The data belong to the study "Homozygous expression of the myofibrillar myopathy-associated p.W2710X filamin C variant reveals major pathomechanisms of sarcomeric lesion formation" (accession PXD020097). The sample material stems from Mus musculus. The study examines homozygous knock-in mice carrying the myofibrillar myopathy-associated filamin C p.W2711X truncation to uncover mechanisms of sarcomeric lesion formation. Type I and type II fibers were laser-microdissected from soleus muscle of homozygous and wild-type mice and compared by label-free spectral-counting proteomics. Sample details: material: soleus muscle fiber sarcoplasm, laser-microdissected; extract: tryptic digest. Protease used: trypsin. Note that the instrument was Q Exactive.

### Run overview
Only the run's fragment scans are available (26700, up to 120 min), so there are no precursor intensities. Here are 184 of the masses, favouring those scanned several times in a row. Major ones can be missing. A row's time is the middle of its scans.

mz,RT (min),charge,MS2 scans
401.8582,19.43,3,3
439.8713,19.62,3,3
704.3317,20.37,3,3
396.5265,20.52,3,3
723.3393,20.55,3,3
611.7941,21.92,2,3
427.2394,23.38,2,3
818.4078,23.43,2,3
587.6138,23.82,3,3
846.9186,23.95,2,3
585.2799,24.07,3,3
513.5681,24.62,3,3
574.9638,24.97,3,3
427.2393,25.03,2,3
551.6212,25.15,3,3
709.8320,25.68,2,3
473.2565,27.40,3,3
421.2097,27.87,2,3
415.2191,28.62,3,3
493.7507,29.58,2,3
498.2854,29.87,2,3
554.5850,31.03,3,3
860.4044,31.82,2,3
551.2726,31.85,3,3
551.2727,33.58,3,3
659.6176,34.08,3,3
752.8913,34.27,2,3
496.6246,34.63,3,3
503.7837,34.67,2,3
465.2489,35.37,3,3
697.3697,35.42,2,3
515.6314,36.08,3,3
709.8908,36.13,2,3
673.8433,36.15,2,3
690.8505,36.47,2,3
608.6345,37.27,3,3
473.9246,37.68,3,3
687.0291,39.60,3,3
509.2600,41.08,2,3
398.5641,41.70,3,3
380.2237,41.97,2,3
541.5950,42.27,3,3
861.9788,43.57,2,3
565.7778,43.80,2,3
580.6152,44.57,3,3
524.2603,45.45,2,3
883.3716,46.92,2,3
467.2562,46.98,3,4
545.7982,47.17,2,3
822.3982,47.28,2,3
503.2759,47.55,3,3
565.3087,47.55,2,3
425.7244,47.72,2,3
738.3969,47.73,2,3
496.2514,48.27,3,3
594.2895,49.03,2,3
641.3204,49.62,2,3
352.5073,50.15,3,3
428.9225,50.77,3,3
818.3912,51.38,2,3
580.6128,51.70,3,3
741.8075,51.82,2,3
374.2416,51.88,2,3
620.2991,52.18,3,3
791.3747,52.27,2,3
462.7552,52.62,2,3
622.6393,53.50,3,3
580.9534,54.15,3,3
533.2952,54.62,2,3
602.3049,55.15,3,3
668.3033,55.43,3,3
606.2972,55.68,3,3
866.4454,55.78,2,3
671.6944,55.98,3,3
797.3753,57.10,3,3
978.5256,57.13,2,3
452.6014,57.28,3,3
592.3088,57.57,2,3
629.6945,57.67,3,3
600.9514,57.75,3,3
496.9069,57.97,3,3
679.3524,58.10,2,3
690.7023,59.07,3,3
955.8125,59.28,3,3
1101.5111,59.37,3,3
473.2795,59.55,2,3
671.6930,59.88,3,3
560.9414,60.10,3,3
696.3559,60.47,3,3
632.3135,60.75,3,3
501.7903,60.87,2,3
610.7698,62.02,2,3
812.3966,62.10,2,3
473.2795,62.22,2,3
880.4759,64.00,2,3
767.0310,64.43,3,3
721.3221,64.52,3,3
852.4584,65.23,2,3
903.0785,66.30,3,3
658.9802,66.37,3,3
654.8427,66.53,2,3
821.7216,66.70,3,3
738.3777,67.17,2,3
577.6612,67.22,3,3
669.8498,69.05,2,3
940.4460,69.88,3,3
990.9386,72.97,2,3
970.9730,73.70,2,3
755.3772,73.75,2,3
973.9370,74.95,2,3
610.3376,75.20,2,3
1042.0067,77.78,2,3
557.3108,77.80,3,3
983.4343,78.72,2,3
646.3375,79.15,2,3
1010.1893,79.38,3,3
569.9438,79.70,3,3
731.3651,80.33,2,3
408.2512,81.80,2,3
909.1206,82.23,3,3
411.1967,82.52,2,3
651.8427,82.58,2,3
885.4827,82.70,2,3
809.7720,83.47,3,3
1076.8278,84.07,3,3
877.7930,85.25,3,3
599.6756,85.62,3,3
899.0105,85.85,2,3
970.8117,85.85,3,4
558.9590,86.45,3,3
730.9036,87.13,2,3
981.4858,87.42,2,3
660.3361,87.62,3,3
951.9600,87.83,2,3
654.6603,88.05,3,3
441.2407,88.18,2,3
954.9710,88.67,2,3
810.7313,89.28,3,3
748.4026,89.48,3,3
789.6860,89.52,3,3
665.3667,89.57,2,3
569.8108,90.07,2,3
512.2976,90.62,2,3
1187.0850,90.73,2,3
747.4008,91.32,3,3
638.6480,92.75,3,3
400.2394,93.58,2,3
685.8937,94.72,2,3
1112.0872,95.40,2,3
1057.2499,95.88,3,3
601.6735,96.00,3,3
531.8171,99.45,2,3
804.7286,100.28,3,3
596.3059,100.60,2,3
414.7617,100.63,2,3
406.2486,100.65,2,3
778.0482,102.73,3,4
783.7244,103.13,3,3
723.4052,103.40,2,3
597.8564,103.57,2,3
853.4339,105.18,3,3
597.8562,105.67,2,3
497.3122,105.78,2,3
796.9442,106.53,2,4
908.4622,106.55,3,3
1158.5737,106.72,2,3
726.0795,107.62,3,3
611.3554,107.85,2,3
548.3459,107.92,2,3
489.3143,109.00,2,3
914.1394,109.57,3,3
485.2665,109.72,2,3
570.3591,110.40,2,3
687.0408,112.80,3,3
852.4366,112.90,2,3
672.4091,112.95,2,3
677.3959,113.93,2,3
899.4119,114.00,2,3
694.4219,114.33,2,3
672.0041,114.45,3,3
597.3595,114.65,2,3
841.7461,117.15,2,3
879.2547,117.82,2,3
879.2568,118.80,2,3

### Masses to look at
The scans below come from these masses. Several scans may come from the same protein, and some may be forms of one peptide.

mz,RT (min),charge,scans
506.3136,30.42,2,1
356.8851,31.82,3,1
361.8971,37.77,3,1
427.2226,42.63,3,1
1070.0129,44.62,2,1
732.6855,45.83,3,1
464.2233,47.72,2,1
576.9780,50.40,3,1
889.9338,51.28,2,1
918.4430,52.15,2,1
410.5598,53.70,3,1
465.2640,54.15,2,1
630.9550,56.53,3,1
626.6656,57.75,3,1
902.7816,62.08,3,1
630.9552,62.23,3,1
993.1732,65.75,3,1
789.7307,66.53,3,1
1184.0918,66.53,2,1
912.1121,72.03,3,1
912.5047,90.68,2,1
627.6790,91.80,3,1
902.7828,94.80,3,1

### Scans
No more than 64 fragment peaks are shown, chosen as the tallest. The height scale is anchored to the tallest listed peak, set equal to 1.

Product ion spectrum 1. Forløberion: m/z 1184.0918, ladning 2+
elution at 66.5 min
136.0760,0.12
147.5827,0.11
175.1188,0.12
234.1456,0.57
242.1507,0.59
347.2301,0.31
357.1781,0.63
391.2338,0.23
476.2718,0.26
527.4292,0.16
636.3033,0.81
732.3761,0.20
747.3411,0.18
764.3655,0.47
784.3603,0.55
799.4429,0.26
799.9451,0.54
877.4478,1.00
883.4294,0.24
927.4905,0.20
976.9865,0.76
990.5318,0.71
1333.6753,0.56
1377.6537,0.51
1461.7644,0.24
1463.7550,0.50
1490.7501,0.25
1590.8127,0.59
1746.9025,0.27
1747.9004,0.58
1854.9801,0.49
Labelled peaks: 877.4478 [y7]; 636.3033 [y5]; 990.5318 [y8]; 357.1781 [b3]; 1590.8127 [y13]; 242.1507 [b2]; 234.1456 [y2]; 1333.6753 [y11]; 1377.6537 [b12]; 764.3655 [y6]; 347.2301 [y3]; 1746.9025 [y15]; 476.2718 [y4]; 1490.7501 [b13]; 1461.7644 [y12]; 747.3411 [y6-17]; 136.0760 [imm(Y)]
Suggested sequence: LQDYTGVEKDEVILQC[Carbamidomethyl]EISK
ID confidence: 99%

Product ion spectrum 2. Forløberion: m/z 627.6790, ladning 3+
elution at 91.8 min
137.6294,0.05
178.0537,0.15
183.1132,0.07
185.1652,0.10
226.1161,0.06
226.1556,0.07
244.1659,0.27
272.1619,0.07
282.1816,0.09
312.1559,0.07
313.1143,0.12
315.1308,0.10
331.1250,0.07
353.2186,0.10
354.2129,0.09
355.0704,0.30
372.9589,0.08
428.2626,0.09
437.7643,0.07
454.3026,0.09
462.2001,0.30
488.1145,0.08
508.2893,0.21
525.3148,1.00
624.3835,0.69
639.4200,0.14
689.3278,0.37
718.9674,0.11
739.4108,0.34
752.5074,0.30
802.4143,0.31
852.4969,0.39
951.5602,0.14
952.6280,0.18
Labelled peaks: 525.3148 [y5]; 624.3835 [y6]; 852.4969 [y8]; 689.3278 [b6]; 739.4108 [y7]; 802.4143 [b7]; 462.2001 [b4]; 508.2893 [y5-17]; 951.5602 [y9]; 315.1308 [b3]; 454.3026 [LQVI internal]; 354.2129 [y3-17]; 428.2626 [y4]; 312.1559 [DVP internal]
Suggested sequence: [Carbamidomethyl]-AEGFINLQVIDVPGPVR
ID confidence: 75%

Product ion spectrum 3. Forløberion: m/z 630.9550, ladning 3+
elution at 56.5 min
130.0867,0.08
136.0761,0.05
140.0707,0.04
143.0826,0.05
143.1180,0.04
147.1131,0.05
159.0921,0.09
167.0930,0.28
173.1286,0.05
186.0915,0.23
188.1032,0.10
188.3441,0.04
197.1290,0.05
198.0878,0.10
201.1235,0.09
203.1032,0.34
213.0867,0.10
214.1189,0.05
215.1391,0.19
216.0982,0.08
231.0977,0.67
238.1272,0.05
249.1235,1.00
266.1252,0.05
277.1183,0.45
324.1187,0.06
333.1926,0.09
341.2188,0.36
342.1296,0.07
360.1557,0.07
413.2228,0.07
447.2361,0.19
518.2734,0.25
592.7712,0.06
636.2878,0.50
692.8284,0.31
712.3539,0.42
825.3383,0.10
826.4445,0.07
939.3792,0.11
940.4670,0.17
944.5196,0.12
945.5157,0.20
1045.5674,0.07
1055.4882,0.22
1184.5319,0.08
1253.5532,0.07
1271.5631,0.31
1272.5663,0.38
Labelled peaks: 249.1235 [a2]; 231.0977 [ET internal]; 636.2878 [y10(2+)]; 277.1183 [b2]; 712.3539 [y5]; 1272.5663 [y10 M+1]; 203.1032 [ET-28 internal]; 1271.5631 [y10]; 692.8284 [y11(2+)]; 518.2734 [y4]; 1055.4882 [y8]; 447.2361 [y3]; 940.4670 [y7]; 213.0867 [ET-18 internal]; 201.1235 [IS internal]; 159.0921 [imm(W)]; 333.1926 [y2]; 1184.5319 [y9]; 130.0867 [y1-17]; 360.1557 [b3-18]; 1253.5532 [y10-18]; 413.2228 [y6(2+)]; 592.7712 [y9(2+)]; 266.1252 [H[Carbamidomethyl]A internal]; 147.1131 [y1]; 173.1286 [IS-28 internal]
Suggested sequence: FETEISEDDIH[Carbamidomethyl]ANWK
ID confidence: 90%

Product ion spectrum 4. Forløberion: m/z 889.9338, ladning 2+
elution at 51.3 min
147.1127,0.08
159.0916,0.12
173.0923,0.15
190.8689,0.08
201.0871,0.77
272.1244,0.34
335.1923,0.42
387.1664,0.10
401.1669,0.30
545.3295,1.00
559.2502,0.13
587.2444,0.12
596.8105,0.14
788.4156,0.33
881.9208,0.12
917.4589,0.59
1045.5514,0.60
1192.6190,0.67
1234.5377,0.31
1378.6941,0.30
Labelled peaks: 545.3295 [y5]; 201.0871 [b2]; 1192.6190 [y10]; 1045.5514 [y9]; 917.4589 [y8]; 335.1923 [y3]; 272.1244 [b3]; 788.4156 [y7]; 1234.5377 [b10]; 401.1669 [b4]; 1378.6941 [y11]; 173.0923 [a2]; 596.8105 [y10(2+)]; 559.2502 [a5]; 587.2444 [b5]; 159.0916 [imm(W)]; 387.1664 [AEW internal]; 147.1127 [y1]
Suggested sequence: AEAEWFKENEPLSTK
ID confidence: 99%

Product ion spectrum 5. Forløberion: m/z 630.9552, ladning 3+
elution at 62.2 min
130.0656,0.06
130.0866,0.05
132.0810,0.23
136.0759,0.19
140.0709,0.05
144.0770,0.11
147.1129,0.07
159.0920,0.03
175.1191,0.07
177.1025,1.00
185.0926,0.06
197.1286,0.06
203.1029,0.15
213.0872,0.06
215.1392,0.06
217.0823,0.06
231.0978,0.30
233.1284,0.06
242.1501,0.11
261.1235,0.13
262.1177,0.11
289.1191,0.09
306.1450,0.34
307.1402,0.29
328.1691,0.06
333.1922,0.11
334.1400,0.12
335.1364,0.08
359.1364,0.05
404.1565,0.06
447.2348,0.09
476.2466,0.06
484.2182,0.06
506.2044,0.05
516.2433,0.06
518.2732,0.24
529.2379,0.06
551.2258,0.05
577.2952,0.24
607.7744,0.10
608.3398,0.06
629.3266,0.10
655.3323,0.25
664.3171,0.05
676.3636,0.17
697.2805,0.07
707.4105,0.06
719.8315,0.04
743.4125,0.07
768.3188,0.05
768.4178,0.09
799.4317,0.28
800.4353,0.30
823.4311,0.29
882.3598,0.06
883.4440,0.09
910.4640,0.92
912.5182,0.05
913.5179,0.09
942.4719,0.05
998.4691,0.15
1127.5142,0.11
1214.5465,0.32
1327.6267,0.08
Same precursor as scan 3, but 6 min later. A modification may sit on another residue here, which would move the fragments between the two sites. The peaks in common include scan 3's y1, y2, y3 and y4.
Labelled peaks: 177.1025 [a1]; 306.1450 [a2]; 1214.5465 [y10]; 655.3323 [y5]; 518.2732 [y4]; 998.4691 [y8]; 334.1400 [b2]; 333.1922 [y2]; 1127.5142 [y9]; 607.7744 [y10(2+)]; 447.2348 [y3]; 768.4178 [y6]; 883.4440 [y7]; 1327.6267 [y11]; 147.1129 [y1]; 328.1691 [y5(2+)]; 664.3171 [y11(2+)]; 130.0866 [y1-17]; 719.8315 [y12-18(2+)]; 159.0920 [imm(W)]
Suggested sequence: [Carbamidomethyl]-FETEISEDDIHANWK
ID confidence: 65%
Alternative assignments: FE[Carbamidomethyl]TEISEDDIHANWK, 10%

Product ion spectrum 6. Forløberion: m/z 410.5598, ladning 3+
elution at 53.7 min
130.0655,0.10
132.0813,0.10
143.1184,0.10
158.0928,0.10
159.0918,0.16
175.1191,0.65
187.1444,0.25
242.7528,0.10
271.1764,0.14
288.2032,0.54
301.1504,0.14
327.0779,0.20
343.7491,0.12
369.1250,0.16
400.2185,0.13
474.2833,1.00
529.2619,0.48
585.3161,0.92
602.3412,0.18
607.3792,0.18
Labelled peaks: 474.2833 [y3]; 585.3161 [y4-17]; 175.1191 [y1]; 288.2032 [y2]; 529.2619 [b4]; 602.3412 [y4]; 159.0918 [imm(W)]; 301.1504 [b2]; 271.1764 [y2-17]; 400.2185 [b3]; 158.0928 [y1-17]
Suggested sequence: [Carbamidomethyl]-DKVEVQWLR
ID confidence: 75%

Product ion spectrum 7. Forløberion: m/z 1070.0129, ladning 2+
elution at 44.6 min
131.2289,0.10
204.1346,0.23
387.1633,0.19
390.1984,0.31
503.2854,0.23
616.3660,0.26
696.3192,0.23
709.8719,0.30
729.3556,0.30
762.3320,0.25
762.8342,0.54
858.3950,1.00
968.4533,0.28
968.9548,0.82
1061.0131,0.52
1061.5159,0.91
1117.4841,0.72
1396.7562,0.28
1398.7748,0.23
Labelled peaks: 858.3950 [b7]; 1061.5159 [precursor-17(2+)]; 1117.4841 [b10]; 1061.0131 [precursor-18(2+)]; 390.1984 [y4]; 729.3556 [b6]; 968.4533 [b17(2+)]; 616.3660 [y6]; 762.3320 [b13(2+)]; 503.2854 [y5]; 696.3192 [b12-17(2+)]; 204.1346 [y2]; 387.1633 [b3]
Suggested sequence: RDDQTLESGDKYDIIADGK
ID confidence: 90%

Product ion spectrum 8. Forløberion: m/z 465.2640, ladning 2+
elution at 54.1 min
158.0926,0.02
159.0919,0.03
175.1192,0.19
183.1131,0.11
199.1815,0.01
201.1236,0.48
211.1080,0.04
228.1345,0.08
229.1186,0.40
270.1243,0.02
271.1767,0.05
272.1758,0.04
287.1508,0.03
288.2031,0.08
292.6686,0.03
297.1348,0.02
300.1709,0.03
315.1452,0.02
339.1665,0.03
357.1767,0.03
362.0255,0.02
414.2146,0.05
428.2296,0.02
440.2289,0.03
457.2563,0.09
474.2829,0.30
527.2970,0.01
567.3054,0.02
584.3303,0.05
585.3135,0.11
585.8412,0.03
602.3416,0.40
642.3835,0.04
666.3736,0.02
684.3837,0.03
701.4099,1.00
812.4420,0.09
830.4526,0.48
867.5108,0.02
Labelled peaks: 701.4099 [y5]; 830.4526 [y6]; 201.1236 [a2]; 229.1186 [b2]; 602.3416 [y4]; 474.2829 [y3]; 175.1192 [y1]; 585.3135 [y4-17]; 812.4420 [y6-18]; 457.2563 [y3-17]; 288.2031 [y2]; 228.1345 [VQ internal]; 584.3303 [y4-18]; 414.2146 [VQW internal]; 271.1767 [y2-17]; 211.1080 [b2-18]; 272.1758 [WL-28 internal]; 339.1665 [EVQ-18 internal]; 159.0919 [imm(W)]; 684.3837 [y5-17]; 287.1508 [QW-28 internal]; 300.1709 [WL internal]; 357.1767 [EVQ internal]; 158.0926 [y1-17]; 315.1452 [QW internal]; 428.2296 [QWL internal]; 527.2970 [VQWL internal]
Suggested sequence: VEVQWLR
ID confidence: 99%

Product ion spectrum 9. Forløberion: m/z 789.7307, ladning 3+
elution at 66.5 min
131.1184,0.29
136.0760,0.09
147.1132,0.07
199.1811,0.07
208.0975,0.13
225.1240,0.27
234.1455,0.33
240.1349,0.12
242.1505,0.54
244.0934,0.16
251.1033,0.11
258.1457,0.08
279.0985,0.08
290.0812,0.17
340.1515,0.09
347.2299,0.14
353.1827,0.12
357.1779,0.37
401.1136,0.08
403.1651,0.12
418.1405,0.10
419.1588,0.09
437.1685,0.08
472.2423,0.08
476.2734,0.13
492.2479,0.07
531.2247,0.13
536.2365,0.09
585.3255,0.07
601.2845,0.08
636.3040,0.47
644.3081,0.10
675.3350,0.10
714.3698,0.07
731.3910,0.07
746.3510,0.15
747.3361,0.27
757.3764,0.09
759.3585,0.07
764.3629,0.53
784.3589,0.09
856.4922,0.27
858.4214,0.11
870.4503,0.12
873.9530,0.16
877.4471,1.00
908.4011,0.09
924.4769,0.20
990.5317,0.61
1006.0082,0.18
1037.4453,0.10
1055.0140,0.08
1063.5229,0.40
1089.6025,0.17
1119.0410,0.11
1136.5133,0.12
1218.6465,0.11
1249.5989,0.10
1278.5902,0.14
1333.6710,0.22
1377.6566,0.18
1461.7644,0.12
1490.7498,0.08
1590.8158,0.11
Same neutral mass as scan 1, in a different charge state and at about the same time. The peaks in common include scan 1's y4, y5, y6, y7, y8, y11, y12 and y13.
Labelled peaks: 877.4471 [y7]; 990.5317 [y8]; 242.1505 [b2]; 764.3629 [y6]; 636.3040 [y5]; 1063.5229 [y18(2+)]; 357.1779 [b3]; 234.1455 [y2]; 225.1240 [b2-17]; 747.3361 [y6-17]; 1333.6710 [y11]; 924.4769 [y16(2+)]; 1377.6566 [b12]; 1006.0082 [y17(2+)]; 1089.6025 [y9]; 290.0812 [C[Carbamidomethyl]E internal]; 873.9530 [y15(2+)]; 244.0934 [QD internal]; 746.3510 [y6-18]; 1278.5902 [b11]; 347.2299 [y3]; 476.2734 [y4]; 531.2247 [LQC[Carbamidomethyl]E internal]; 403.1651 [C[Carbamidomethyl]EI internal]; 240.1349 [EK-18 internal]; 1461.7644 [y12]; 1218.6465 [y10]; 251.1033 [DY-28 internal]; 1119.0410 [y19-17(2+)]; 1590.8158 [y13]; 418.1405 [QC[Carbamidomethyl]E internal]; 340.1515 [b3-17]; 136.0760 [imm(Y)]; 437.1685 [DYTG internal]; 1055.0140 [y18-17(2+)]; 258.1457 [EK internal]; 279.0985 [DY internal]; 1490.7498 [b13]; 472.2423 [VEKD internal]; 147.1132 [y1]; 731.3910 [y12(2+)]
Suggested sequence: LQDYTGVEKDEVILQC[Carbamidomethyl]EISK
ID confidence: 99%

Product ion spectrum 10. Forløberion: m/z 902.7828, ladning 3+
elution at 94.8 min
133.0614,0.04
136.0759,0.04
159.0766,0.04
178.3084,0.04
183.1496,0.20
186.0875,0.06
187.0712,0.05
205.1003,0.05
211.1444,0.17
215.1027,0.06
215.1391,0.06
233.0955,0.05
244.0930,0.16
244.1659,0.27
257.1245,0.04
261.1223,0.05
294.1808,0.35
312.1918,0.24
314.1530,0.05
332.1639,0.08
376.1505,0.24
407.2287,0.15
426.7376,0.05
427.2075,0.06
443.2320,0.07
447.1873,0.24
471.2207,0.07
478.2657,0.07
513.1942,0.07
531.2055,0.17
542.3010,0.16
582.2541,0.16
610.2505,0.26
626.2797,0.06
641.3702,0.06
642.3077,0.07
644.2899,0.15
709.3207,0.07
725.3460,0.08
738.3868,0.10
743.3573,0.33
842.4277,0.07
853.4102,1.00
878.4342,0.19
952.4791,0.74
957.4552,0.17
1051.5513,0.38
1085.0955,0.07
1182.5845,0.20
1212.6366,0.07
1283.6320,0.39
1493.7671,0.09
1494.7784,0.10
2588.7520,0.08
Labelled peaks: 853.4102 [y7]; 952.4791 [y8]; 1283.6320 [y11]; 1051.5513 [y9]; 294.1808 [PLT-18 internal]; 743.3573 [b7]; 244.1659 [y2]; 610.2505 [PYDAY internal]; 312.1918 [PLT internal]; 447.1873 [PYDA internal]; 376.1505 [PYD internal]; 183.1496 [PL-28 internal]; 1182.5845 [y10]; 957.4552 [b9]; 211.1444 [PL internal]; 531.2055 [b5]; 542.3010 [PLTMV internal]; 244.0930 [DQ internal]; 407.2287 [y3]; 644.2899 [b6]; 738.3868 [y13-18(2+)]; 1494.7784 [y13 M+1]; 1493.7671 [y13]; 725.3460 [b7-18]; 332.1639 [TMV internal]; 443.2320 [PLTM internal]; 478.2657 [y4]; 513.1942 [b5-18]; 842.4277 [b8]; 641.3702 [PLTMVV internal]; 626.2797 [b6-18]; 427.2075 [y7(2+)]; 186.0875 [GQ internal]; 215.1391 [LT internal]; 215.1027 [VD internal]; 205.1003 [TM-28 internal]; 187.0712 [AD internal]; 314.1530 [TMV-18 internal]; 261.1223 [PY internal]; 233.0955 [TM internal]; 136.0759 [imm(Y)]; 257.1245 [AGQ internal]; 159.0766 [AD-28 internal]
Suggested sequence: TADQDLVVDAGQPLTMVVPYDAYPK
ID confidence: 99%

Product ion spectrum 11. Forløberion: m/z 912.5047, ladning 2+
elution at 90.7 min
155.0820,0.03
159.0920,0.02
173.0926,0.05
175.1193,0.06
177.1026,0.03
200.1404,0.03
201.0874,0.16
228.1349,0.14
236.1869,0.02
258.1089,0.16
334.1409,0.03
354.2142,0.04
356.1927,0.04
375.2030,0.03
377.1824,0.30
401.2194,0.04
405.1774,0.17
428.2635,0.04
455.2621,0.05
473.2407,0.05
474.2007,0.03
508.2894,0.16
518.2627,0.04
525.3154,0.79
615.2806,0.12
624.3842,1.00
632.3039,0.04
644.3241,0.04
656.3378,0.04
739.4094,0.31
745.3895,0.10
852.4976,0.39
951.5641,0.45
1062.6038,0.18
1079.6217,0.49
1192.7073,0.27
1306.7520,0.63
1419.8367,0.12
Labelled peaks: 624.3842 [y6]; 525.3154 [y5]; 1306.7520 [y12]; 1079.6217 [y10]; 951.5641 [y9]; 852.4976 [y8]; 739.4094 [y7]; 377.1824 [a4]; 1192.7073 [y11]; 1062.6038 [y10-17]; 405.1774 [b4]; 201.0874 [b2]; 508.2894 [y5-17]; 258.1089 [b3]; 228.1349 [IN internal]; 615.2806 [b6-17]; 1419.8367 [y13]; 745.3895 [b7]; 175.1193 [y1]; 173.0926 [a2]; 455.2621 [NLQV internal]; 354.2142 [y3-17]; 428.2635 [y4]; 518.2627 [b5]; 632.3039 [b6]; 356.1927 [NLQ internal]; 155.0820 [PG internal]; 334.1409 [EGF internal]; 200.1404 [IN-28 internal]; 375.2030 [FIN internal]
Suggested sequence: AEGFINLQVIDVPGPVR
ID confidence: 99%

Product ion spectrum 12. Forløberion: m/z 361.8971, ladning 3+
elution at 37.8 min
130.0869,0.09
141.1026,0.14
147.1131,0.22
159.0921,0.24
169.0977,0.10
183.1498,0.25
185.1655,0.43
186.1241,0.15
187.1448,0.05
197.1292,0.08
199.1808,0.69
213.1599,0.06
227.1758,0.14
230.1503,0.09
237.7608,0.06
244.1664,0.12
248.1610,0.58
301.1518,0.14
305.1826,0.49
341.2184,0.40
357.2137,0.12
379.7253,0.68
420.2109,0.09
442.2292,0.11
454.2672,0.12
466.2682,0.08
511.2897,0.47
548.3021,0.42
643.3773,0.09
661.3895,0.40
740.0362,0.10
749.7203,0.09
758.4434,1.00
Labelled peaks: 758.4434 [y6]; 199.1808 [a2]; 379.7253 [y6(2+)]; 248.1610 [y2]; 511.2897 [PLKD[Carbamidomethyl] internal]; 185.1655 [IV-28 internal]; 548.3021 [y4]; 661.3895 [y5]; 147.1131 [y1]; 301.1518 [KD[Carbamidomethyl] internal]; 227.1758 [b2]; 230.1503 [y2-18]; 643.3773 [y5-18]; 130.0869 [y1-17]; 420.2109 [y3]; 197.1292 [VP internal]; 213.1599 [IV internal]
Suggested sequence: IIVPLKD[Carbamidomethyl]TK
ID confidence: 65%
Alternative assignments: IIVPLK[Carbamidomethyl]DTK, 10%

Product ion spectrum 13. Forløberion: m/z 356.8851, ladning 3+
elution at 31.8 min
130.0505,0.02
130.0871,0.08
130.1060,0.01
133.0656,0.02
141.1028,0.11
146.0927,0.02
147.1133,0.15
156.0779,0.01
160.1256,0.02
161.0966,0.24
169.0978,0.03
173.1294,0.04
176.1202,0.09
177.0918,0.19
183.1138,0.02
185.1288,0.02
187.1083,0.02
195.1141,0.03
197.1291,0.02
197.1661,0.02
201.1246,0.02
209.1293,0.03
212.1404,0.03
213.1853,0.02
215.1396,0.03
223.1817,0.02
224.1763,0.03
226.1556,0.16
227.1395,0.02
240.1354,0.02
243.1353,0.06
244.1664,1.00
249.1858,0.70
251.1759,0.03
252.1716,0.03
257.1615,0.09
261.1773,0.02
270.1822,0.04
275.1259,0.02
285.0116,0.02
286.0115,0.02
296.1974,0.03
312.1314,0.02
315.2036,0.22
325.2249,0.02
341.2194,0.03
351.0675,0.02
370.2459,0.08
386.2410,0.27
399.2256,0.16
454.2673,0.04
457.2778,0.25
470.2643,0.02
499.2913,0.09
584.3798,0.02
Labelled peaks: 244.1664 [y2]; 386.2410 [y4]; 457.2778 [y5]; 315.2036 [y3]; 226.1556 [y2-18]; 147.1133 [y1]; 141.1028 [AP-28 internal]; 257.1615 [b2]; 499.2913 [b4]; 370.2459 [b3]; 130.0871 [y1-17]; 243.1353 [LE internal]; 215.1396 [LE-28 internal]; 169.0978 [AP internal]; 240.1354 [b2-17]; 227.1395 [y2-17]; 185.1288 [LA internal]
Suggested sequence: [Carbamidomethyl]-AKLELAAAPK
ID confidence: 70%

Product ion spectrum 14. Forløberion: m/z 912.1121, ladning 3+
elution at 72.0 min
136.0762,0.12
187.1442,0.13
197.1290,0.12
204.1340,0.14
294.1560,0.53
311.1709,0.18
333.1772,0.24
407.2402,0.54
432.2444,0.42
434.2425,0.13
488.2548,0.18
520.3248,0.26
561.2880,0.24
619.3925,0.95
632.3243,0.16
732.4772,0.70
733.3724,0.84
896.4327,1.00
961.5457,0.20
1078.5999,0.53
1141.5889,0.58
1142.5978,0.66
Labelled peaks: 896.4327 [y8]; 619.3925 [b5]; 733.3724 [y7]; 732.4772 [b6]; 407.2402 [b3]; 294.1560 [b2]; 432.2444 [y4]; 520.3248 [b4]; 333.1772 [y3]; 561.2880 [y5]; 961.5457 [b8]; 632.3243 [y6]; 204.1340 [y2]; 136.0762 [imm(Y)]
Suggested sequence: K[Formyl]HILVINDSQFDDEGVYTAEVEGK
ID confidence: 80%
Alternative assignments: [Formyl]-KHILVINDSQFDDEGVYTAEVEGK, 10%

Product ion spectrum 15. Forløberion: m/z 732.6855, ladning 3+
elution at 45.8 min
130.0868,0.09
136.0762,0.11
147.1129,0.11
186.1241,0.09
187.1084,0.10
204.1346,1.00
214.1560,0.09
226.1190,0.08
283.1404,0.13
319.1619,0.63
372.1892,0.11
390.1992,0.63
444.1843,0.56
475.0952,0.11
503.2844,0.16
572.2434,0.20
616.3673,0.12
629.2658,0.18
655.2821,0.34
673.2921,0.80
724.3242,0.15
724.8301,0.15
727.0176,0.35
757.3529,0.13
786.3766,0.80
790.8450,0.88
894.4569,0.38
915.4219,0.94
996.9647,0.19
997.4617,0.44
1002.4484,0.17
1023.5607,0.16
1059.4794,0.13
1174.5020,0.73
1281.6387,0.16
Relative to scan 7, the neutral mass is about 57.02 Da heavier. The peaks in common include that scan's y2, y4, y5 and y6. Shifted by that mass, divided by the ion's charge: scan 7's b3 to 444.1843, b6 to 786.3766, b7 to 915.4219, b10 to 1174.5020, b13(2+) to 790.8450.
Labelled peaks: 204.1346 [y2]; 915.4219 [b7]; 790.8450 [b13(2+)]; 786.3766 [b6]; 673.2921 [b5]; 1174.5020 [b10]; 319.1619 [y3]; 390.1992 [y4]; 444.1843 [b3]; 997.4617 [b17(2+) M+1]; 894.4569 [y8]; 727.0176 [precursor-17(3+)]; 655.2821 [b5-18]; 572.2434 [b4]; 996.9647 [b17(2+)]; 1002.4484 [b8]; 1281.6387 [y12]; 503.2844 [y5]; 724.8301 [b12-18(2+) M+1]; 724.3242 [b12-18(2+)]; 1059.4794 [b9]; 616.3673 [y6]; 372.1892 [y4-18]; 136.0762 [imm(Y)]; 147.1129 [y1]; 187.1084 [y2-17]; 130.0868 [y1-17]; 186.1241 [y2-18]
Suggested sequence: [Carbamidomethyl]-RDDQTLESGDKYDIIADGK
ID confidence: 70%

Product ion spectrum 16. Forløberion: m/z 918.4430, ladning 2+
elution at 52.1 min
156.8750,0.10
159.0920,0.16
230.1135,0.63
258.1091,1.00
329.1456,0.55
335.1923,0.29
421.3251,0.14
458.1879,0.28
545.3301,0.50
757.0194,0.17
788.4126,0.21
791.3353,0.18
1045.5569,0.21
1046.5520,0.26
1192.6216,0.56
Against scan 4, this peptide measures about 57.02 Da heavier. The peaks in common include that scan's y3, y5, y7, y9 and y10. Moved by the same mass: scan 4's b2 to 258.1091, b3 to 329.1456, b4 to 458.1879.
Labelled peaks: 258.1091 [b2]; 230.1135 [a2]; 1192.6216 [y10]; 329.1456 [b3]; 545.3301 [y5]; 335.1923 [y3]; 458.1879 [b4]; 1046.5520 [y9 M+1]; 788.4126 [y7]; 1045.5569 [y9]; 791.3353 [b6]; 159.0920 [imm(W)]
Suggested sequence: [Carbamidomethyl]-AEAEWFKENEPLSTK
ID confidence: 70%

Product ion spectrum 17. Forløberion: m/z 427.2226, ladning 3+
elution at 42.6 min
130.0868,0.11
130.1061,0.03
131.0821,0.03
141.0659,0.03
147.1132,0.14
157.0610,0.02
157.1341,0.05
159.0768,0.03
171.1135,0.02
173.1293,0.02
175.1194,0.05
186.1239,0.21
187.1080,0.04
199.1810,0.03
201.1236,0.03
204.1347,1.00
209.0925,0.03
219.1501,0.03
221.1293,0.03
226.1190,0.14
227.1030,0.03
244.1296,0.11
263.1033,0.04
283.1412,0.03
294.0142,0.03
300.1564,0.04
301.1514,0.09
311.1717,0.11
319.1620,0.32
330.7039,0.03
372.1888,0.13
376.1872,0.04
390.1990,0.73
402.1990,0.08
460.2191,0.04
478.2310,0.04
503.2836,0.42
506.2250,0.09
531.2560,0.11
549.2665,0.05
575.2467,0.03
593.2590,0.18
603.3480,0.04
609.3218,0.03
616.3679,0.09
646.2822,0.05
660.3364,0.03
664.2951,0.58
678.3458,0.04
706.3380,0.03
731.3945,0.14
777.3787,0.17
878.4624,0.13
Labelled peaks: 204.1347 [y2]; 390.1990 [y4]; 664.2951 [b6]; 503.2836 [y5]; 319.1620 [y3]; 186.1239 [y2-18]; 777.3787 [b7]; 147.1132 [y1]; 731.3945 [y7]; 372.1888 [y4-18]; 878.4624 [y8]; 531.2560 [b5-18]; 130.0868 [y1-17]; 244.1296 [DK internal]; 616.3679 [y6]; 506.2250 [DKFD internal]; 301.1514 [y3-18]; 402.1990 [b4]; 549.2665 [b5]; 646.2822 [b6-18]; 263.1033 [FD internal]; 187.1080 [y2-17]; 300.1564 [IAD internal]; 478.2310 [SDKF internal]; 376.1872 [FDI internal]; 159.0768 [b2]; 141.0659 [b2-18]; 131.0821 [a2]
Suggested sequence: ASDKFDIIADGK
ID confidence: 99%

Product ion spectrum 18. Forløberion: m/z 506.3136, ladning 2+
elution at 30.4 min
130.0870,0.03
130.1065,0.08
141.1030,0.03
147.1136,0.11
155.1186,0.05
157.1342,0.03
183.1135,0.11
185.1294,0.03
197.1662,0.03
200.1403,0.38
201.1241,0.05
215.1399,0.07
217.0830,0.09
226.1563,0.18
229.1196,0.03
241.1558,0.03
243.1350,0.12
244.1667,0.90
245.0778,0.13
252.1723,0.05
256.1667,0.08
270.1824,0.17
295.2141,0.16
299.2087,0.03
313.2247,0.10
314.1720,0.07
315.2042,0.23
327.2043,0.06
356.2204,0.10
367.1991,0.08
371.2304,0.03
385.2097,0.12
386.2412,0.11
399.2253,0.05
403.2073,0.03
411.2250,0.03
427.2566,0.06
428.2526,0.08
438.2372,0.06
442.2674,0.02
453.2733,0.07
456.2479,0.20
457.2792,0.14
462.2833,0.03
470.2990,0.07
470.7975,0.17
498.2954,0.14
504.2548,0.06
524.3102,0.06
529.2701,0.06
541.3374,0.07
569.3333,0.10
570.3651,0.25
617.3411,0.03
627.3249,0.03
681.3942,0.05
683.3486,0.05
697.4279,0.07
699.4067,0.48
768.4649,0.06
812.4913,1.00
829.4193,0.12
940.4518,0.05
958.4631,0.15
Labelled peaks: 812.4913 [y8]; 244.1667 [y2]; 699.4067 [y7]; 200.1403 [b2]; 570.3651 [y6]; 315.2042 [y3]; 226.1563 [y2-18]; 470.7975 [y9(2+)]; 295.2141 [b3-18]; 457.2792 [y5]; 385.2097 [ELAA internal]; 243.1350 [LE internal]; 386.2412 [y4]; 147.1136 [y1]; 183.1135 [b2-17]; 313.2247 [b3]; 356.2204 [LEL internal]; 256.1667 [LAA internal]; 314.1720 [ELA internal]; 215.1399 [LE-28 internal]; 697.4279 [b7]; 768.4649 [b8]; 327.2043 [LAAA internal]; 427.2566 [LELA internal]; 681.3942 [y7-18]; 185.1294 [LA internal]; 130.0870 [y1-17]; 157.1342 [LA-28 internal]; 462.2833 [y9-17(2+)]; 371.2304 [KLE internal]; 442.2674 [b4]
Suggested sequence: AKLELAAAPK
ID confidence: 99%

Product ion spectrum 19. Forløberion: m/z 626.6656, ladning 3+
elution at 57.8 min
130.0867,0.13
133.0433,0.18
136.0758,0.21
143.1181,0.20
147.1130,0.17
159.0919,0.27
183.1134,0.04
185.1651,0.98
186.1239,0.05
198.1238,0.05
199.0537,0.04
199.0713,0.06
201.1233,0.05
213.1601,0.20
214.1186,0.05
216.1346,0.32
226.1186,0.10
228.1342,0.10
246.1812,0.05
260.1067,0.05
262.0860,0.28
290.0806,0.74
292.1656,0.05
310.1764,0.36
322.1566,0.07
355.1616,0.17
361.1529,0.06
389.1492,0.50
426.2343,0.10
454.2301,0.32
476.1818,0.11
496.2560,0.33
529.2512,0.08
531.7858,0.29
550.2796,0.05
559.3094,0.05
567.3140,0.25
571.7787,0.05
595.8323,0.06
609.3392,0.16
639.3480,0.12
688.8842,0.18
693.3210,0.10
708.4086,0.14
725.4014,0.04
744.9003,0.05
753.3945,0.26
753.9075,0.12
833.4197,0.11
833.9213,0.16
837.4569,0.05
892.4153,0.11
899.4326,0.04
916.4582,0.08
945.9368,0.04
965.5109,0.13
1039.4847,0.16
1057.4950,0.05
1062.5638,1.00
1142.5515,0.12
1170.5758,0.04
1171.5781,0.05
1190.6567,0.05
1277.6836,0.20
Labelled peaks: 1062.5638 [y9]; 185.1651 [a2]; 290.0806 [C[Carbamidomethyl]E internal]; 389.1492 [VC[Carbamidomethyl]E internal]; 310.1764 [y2]; 496.2560 [y3]; 216.1346 [SK internal]; 454.2301 [PGAEV internal]; 531.7858 [y9(2+)]; 262.0860 [C[Carbamidomethyl]E-28 internal]; 159.0919 [imm(W)]; 567.3140 [PGAEVI internal]; 136.0758 [imm(Y)]; 213.1601 [b2]; 1277.6836 [y11]; 688.8842 [y12(2+)]; 133.0433 [imm(C(cam))]; 147.1130 [y1]; 355.1616 [PGAE internal]; 609.3392 [y4]; 833.9213 [y14(2+) M+1]; 708.4086 [y5]; 130.0867 [y1-17]; 965.5109 [y8]; 639.3480 [y11(2+)]; 833.4197 [y14(2+)]; 476.1818 [C[Carbamidomethyl]EVS internal]; 226.1186 [PGA internal]; 595.8323 [y10(2+)]; 292.1656 [y2-18]; 1190.6567 [y10]; 260.1067 [VC[Carbamidomethyl] internal]; 837.4569 [y6]; 198.1238 [SK-18 internal]; 1171.5781 [b11 M+1]; 1170.5758 [b11]
Suggested sequence: LVC[Carbamidomethyl]EVSKPGAEVIWYK
ID confidence: 99%

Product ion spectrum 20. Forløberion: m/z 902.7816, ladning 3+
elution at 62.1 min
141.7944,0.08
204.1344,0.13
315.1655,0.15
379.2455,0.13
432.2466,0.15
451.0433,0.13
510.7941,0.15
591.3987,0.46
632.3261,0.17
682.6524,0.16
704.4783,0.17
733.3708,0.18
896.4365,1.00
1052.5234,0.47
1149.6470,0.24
Labelled peaks: 896.4365 [y8]; 1052.5234 [y10]; 591.3987 [b5]; 733.3708 [y7]; 704.4783 [b6]; 632.3261 [y6]; 432.2466 [y4]; 510.7941 [b9(2+)]; 315.1655 [y3-18]; 204.1344 [y2]; 379.2455 [b3]
Suggested sequence: KHILVINDSQFDDEGVYTAEVEGK
ID confidence: 90%

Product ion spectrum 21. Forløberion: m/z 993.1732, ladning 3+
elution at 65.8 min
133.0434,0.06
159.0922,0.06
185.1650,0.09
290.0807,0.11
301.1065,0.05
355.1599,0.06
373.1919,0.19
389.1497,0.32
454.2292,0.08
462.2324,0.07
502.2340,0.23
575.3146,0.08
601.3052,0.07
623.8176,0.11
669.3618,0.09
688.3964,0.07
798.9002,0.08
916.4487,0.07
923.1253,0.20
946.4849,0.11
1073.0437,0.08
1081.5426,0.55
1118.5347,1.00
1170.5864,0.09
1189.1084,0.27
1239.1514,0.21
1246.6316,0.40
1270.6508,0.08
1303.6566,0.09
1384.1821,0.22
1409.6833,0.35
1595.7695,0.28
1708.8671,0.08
Against scan 19, the neutral mass is about 1099.52 Da heavier. Shared peaks include that scan's b11. Moved by the same mass, divided by the ion's charge: scan 19's y1 to 1246.6316 (y11 here), y2 to 1409.6833 (y12 here), y3 to 1595.7695 (y13 here), y4 to 1708.8671 (y14 here), y9(2+) to 1081.5426 (y19(2+) here).
Labelled peaks: 1118.5347 [y10]; 1081.5426 [y19(2+)]; 1246.6316 [y11]; 1409.6833 [y12]; 389.1497 [VC[Carbamidomethyl]E internal]; 1595.7695 [y13]; 1189.1084 [y21(2+)]; 502.2340 [b4]; 373.1919 [b3]; 946.4849 [y8]; 623.8176 [y11(2+)]; 290.0807 [C[Carbamidomethyl]E internal]; 1170.5864 [b11]; 185.1650 [a2]; 1708.8671 [y14]; 454.2292 [PGAEV internal]; 575.3146 [y5]; 601.3052 [b5]; 688.3964 [y6]; 462.2324 [y4]; 133.0434 [imm(C(cam))]; 355.1599 [PGAE internal]; 159.0922 [imm(W)]
Suggested sequence: LVC[Carbamidomethyl]EVSKPGAEVIWYKGDEEIIETGR
ID confidence: 99%

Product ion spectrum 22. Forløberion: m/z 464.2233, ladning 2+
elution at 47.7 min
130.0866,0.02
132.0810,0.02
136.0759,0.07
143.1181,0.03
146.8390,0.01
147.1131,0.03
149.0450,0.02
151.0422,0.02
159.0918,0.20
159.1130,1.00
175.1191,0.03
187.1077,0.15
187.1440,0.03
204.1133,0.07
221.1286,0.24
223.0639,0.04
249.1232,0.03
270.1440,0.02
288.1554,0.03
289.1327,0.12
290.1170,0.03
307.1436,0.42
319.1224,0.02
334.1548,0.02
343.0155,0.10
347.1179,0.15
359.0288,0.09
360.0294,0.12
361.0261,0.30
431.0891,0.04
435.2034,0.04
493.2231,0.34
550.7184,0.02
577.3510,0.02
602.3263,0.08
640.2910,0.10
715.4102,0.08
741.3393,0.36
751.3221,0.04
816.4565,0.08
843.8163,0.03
Labelled peaks: 159.1130 [a2]; 307.1436 [y2]; 741.3393 [y5]; 493.2231 [y3]; 221.1286 [TF-28 internal]; 159.0918 [imm(W)]; 347.1179 [WC[Carbamidomethyl] internal]; 187.1077 [b2]; 289.1327 [y2-18]; 640.2910 [y4]; 435.2034 [TFW internal]; 290.1170 [y2-17]; 147.1131 [y1]; 249.1232 [TF internal]; 288.1554 [b3]; 319.1224 [WC[Carbamidomethyl]-28 internal]; 270.1440 [b3-18]; 334.1548 [FW internal]; 130.0866 [y1-17]
Suggested sequence: SVTFWC[Carbamidomethyl]K
ID confidence: 99%

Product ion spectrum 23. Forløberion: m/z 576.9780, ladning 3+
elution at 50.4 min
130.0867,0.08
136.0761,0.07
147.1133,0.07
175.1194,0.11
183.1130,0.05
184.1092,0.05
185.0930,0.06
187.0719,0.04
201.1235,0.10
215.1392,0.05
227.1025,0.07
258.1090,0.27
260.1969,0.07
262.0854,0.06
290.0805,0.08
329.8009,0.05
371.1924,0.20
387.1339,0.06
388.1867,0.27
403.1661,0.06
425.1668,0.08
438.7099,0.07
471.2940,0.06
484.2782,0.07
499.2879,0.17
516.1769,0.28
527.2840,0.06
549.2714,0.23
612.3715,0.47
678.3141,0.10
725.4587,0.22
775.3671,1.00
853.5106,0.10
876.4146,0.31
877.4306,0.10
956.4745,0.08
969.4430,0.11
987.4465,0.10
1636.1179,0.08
Labelled peaks: 775.3671 [y6]; 612.3715 [b6]; 876.4146 [y7]; 516.1769 [PEC[Carbamidomethyl]E internal]; 388.1867 [y6(2+)]; 258.1090 [GEA internal]; 549.2714 [y4]; 725.4587 [b7]; 371.1924 [GEAL internal]; 499.2879 [b5]; 678.3141 [y5]; 853.5106 [b8]; 987.4465 [y8-17]; 130.0867 [y1-17]; 290.0805 [EC[Carbamidomethyl] internal]; 227.1025 [PE internal]; 438.7099 [y7(2+)]; 260.1969 [y2]; 147.1133 [y1]; 403.1661 [C[Carbamidomethyl]EI internal]; 471.2940 [a5]; 387.1339 [PEC[Carbamidomethyl] internal]; 262.0854 [EC[Carbamidomethyl]-28 internal]; 187.0719 [GE internal]
Suggested sequence: LKGEALLQTPEC[Carbamidomethyl]EIK
ID confidence: 99%

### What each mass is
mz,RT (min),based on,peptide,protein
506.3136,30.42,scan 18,AKLELAAAPK,Ttn
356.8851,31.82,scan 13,[Carbamidomethyl]-AKLELAAAPK (uncertain),"Ttn, if the peptide is right"
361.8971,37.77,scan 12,IIVPLKD[Carbamidomethyl]TK (uncertain),"Ttn, if the peptide is right"
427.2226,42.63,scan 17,ASDKFDIIADGK,Ttn
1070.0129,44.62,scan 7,RDDQTLESGDKYDIIADGK,Ttn
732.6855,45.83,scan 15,[Carbamidomethyl]-RDDQTLESGDKYDIIADGK (uncertain),"Ttn, if the peptide is right"
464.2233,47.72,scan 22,SVTFWC[Carbamidomethyl]K,Ttn
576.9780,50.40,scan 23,LKGEALLQTPEC[Carbamidomethyl]EIK,Ttn
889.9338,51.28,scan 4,AEAEWFKENEPLSTK,Ttn
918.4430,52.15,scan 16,[Carbamidomethyl]-AEAEWFKENEPLSTK (uncertain),"Ttn, if the peptide is right"
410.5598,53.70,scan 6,[Carbamidomethyl]-DKVEVQWLR (uncertain),"Ttn, if the peptide is right"
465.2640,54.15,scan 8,VEVQWLR,Ttn
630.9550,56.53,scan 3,FETEISEDDIH[Carbamidomethyl]ANWK,Ttn
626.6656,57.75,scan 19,LVC[Carbamidomethyl]EVSKPGAEVIWYK,Ttn
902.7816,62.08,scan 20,KHILVINDSQFDDEGVYTAEVEGK,Ttn
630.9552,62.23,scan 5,[Carbamidomethyl]-FETEISEDDIHANWK (uncertain),"Ttn, if the peptide is right"
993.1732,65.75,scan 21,LVC[Carbamidomethyl]EVSKPGAEVIWYKGDEEIIETGR,Ttn
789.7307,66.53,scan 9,LQDYTGVEKDEVILQC[Carbamidomethyl]EISK,Ttn
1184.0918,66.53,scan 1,LQDYTGVEKDEVILQC[Carbamidomethyl]EISK,Ttn
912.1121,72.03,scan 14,K[Formyl]HILVINDSQFDDEGVYTAEVEGK (site uncertain),Ttn
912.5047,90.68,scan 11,AEGFINLQVIDVPGPVR,Ttn
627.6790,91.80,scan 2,[Carbamidomethyl]-AEGFINLQVIDVPGPVR (uncertain),"Ttn, if the peptide is right"
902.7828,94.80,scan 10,TADQDLVVDAGQPLTMVVPYDAYPK,Ttn

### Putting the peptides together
- Scans 1, 3, 4, 7, 8, 9, 10, 11, 14, 17, 18, 19, 20, 21, 22 and 23: 14 peptides of Titin (Ttn, A2ASS6). These scans cover residues 13315-13350, 13813-13832, 13915-13944, 14271-14296, 14375-14393, 14539-14545, 14729-14735, 14781-14790, 14793-14832 and 14867-14883 of its 35213 residues. Scans 2, 5, 6, 12, 13, 15 and 16 may belong here too.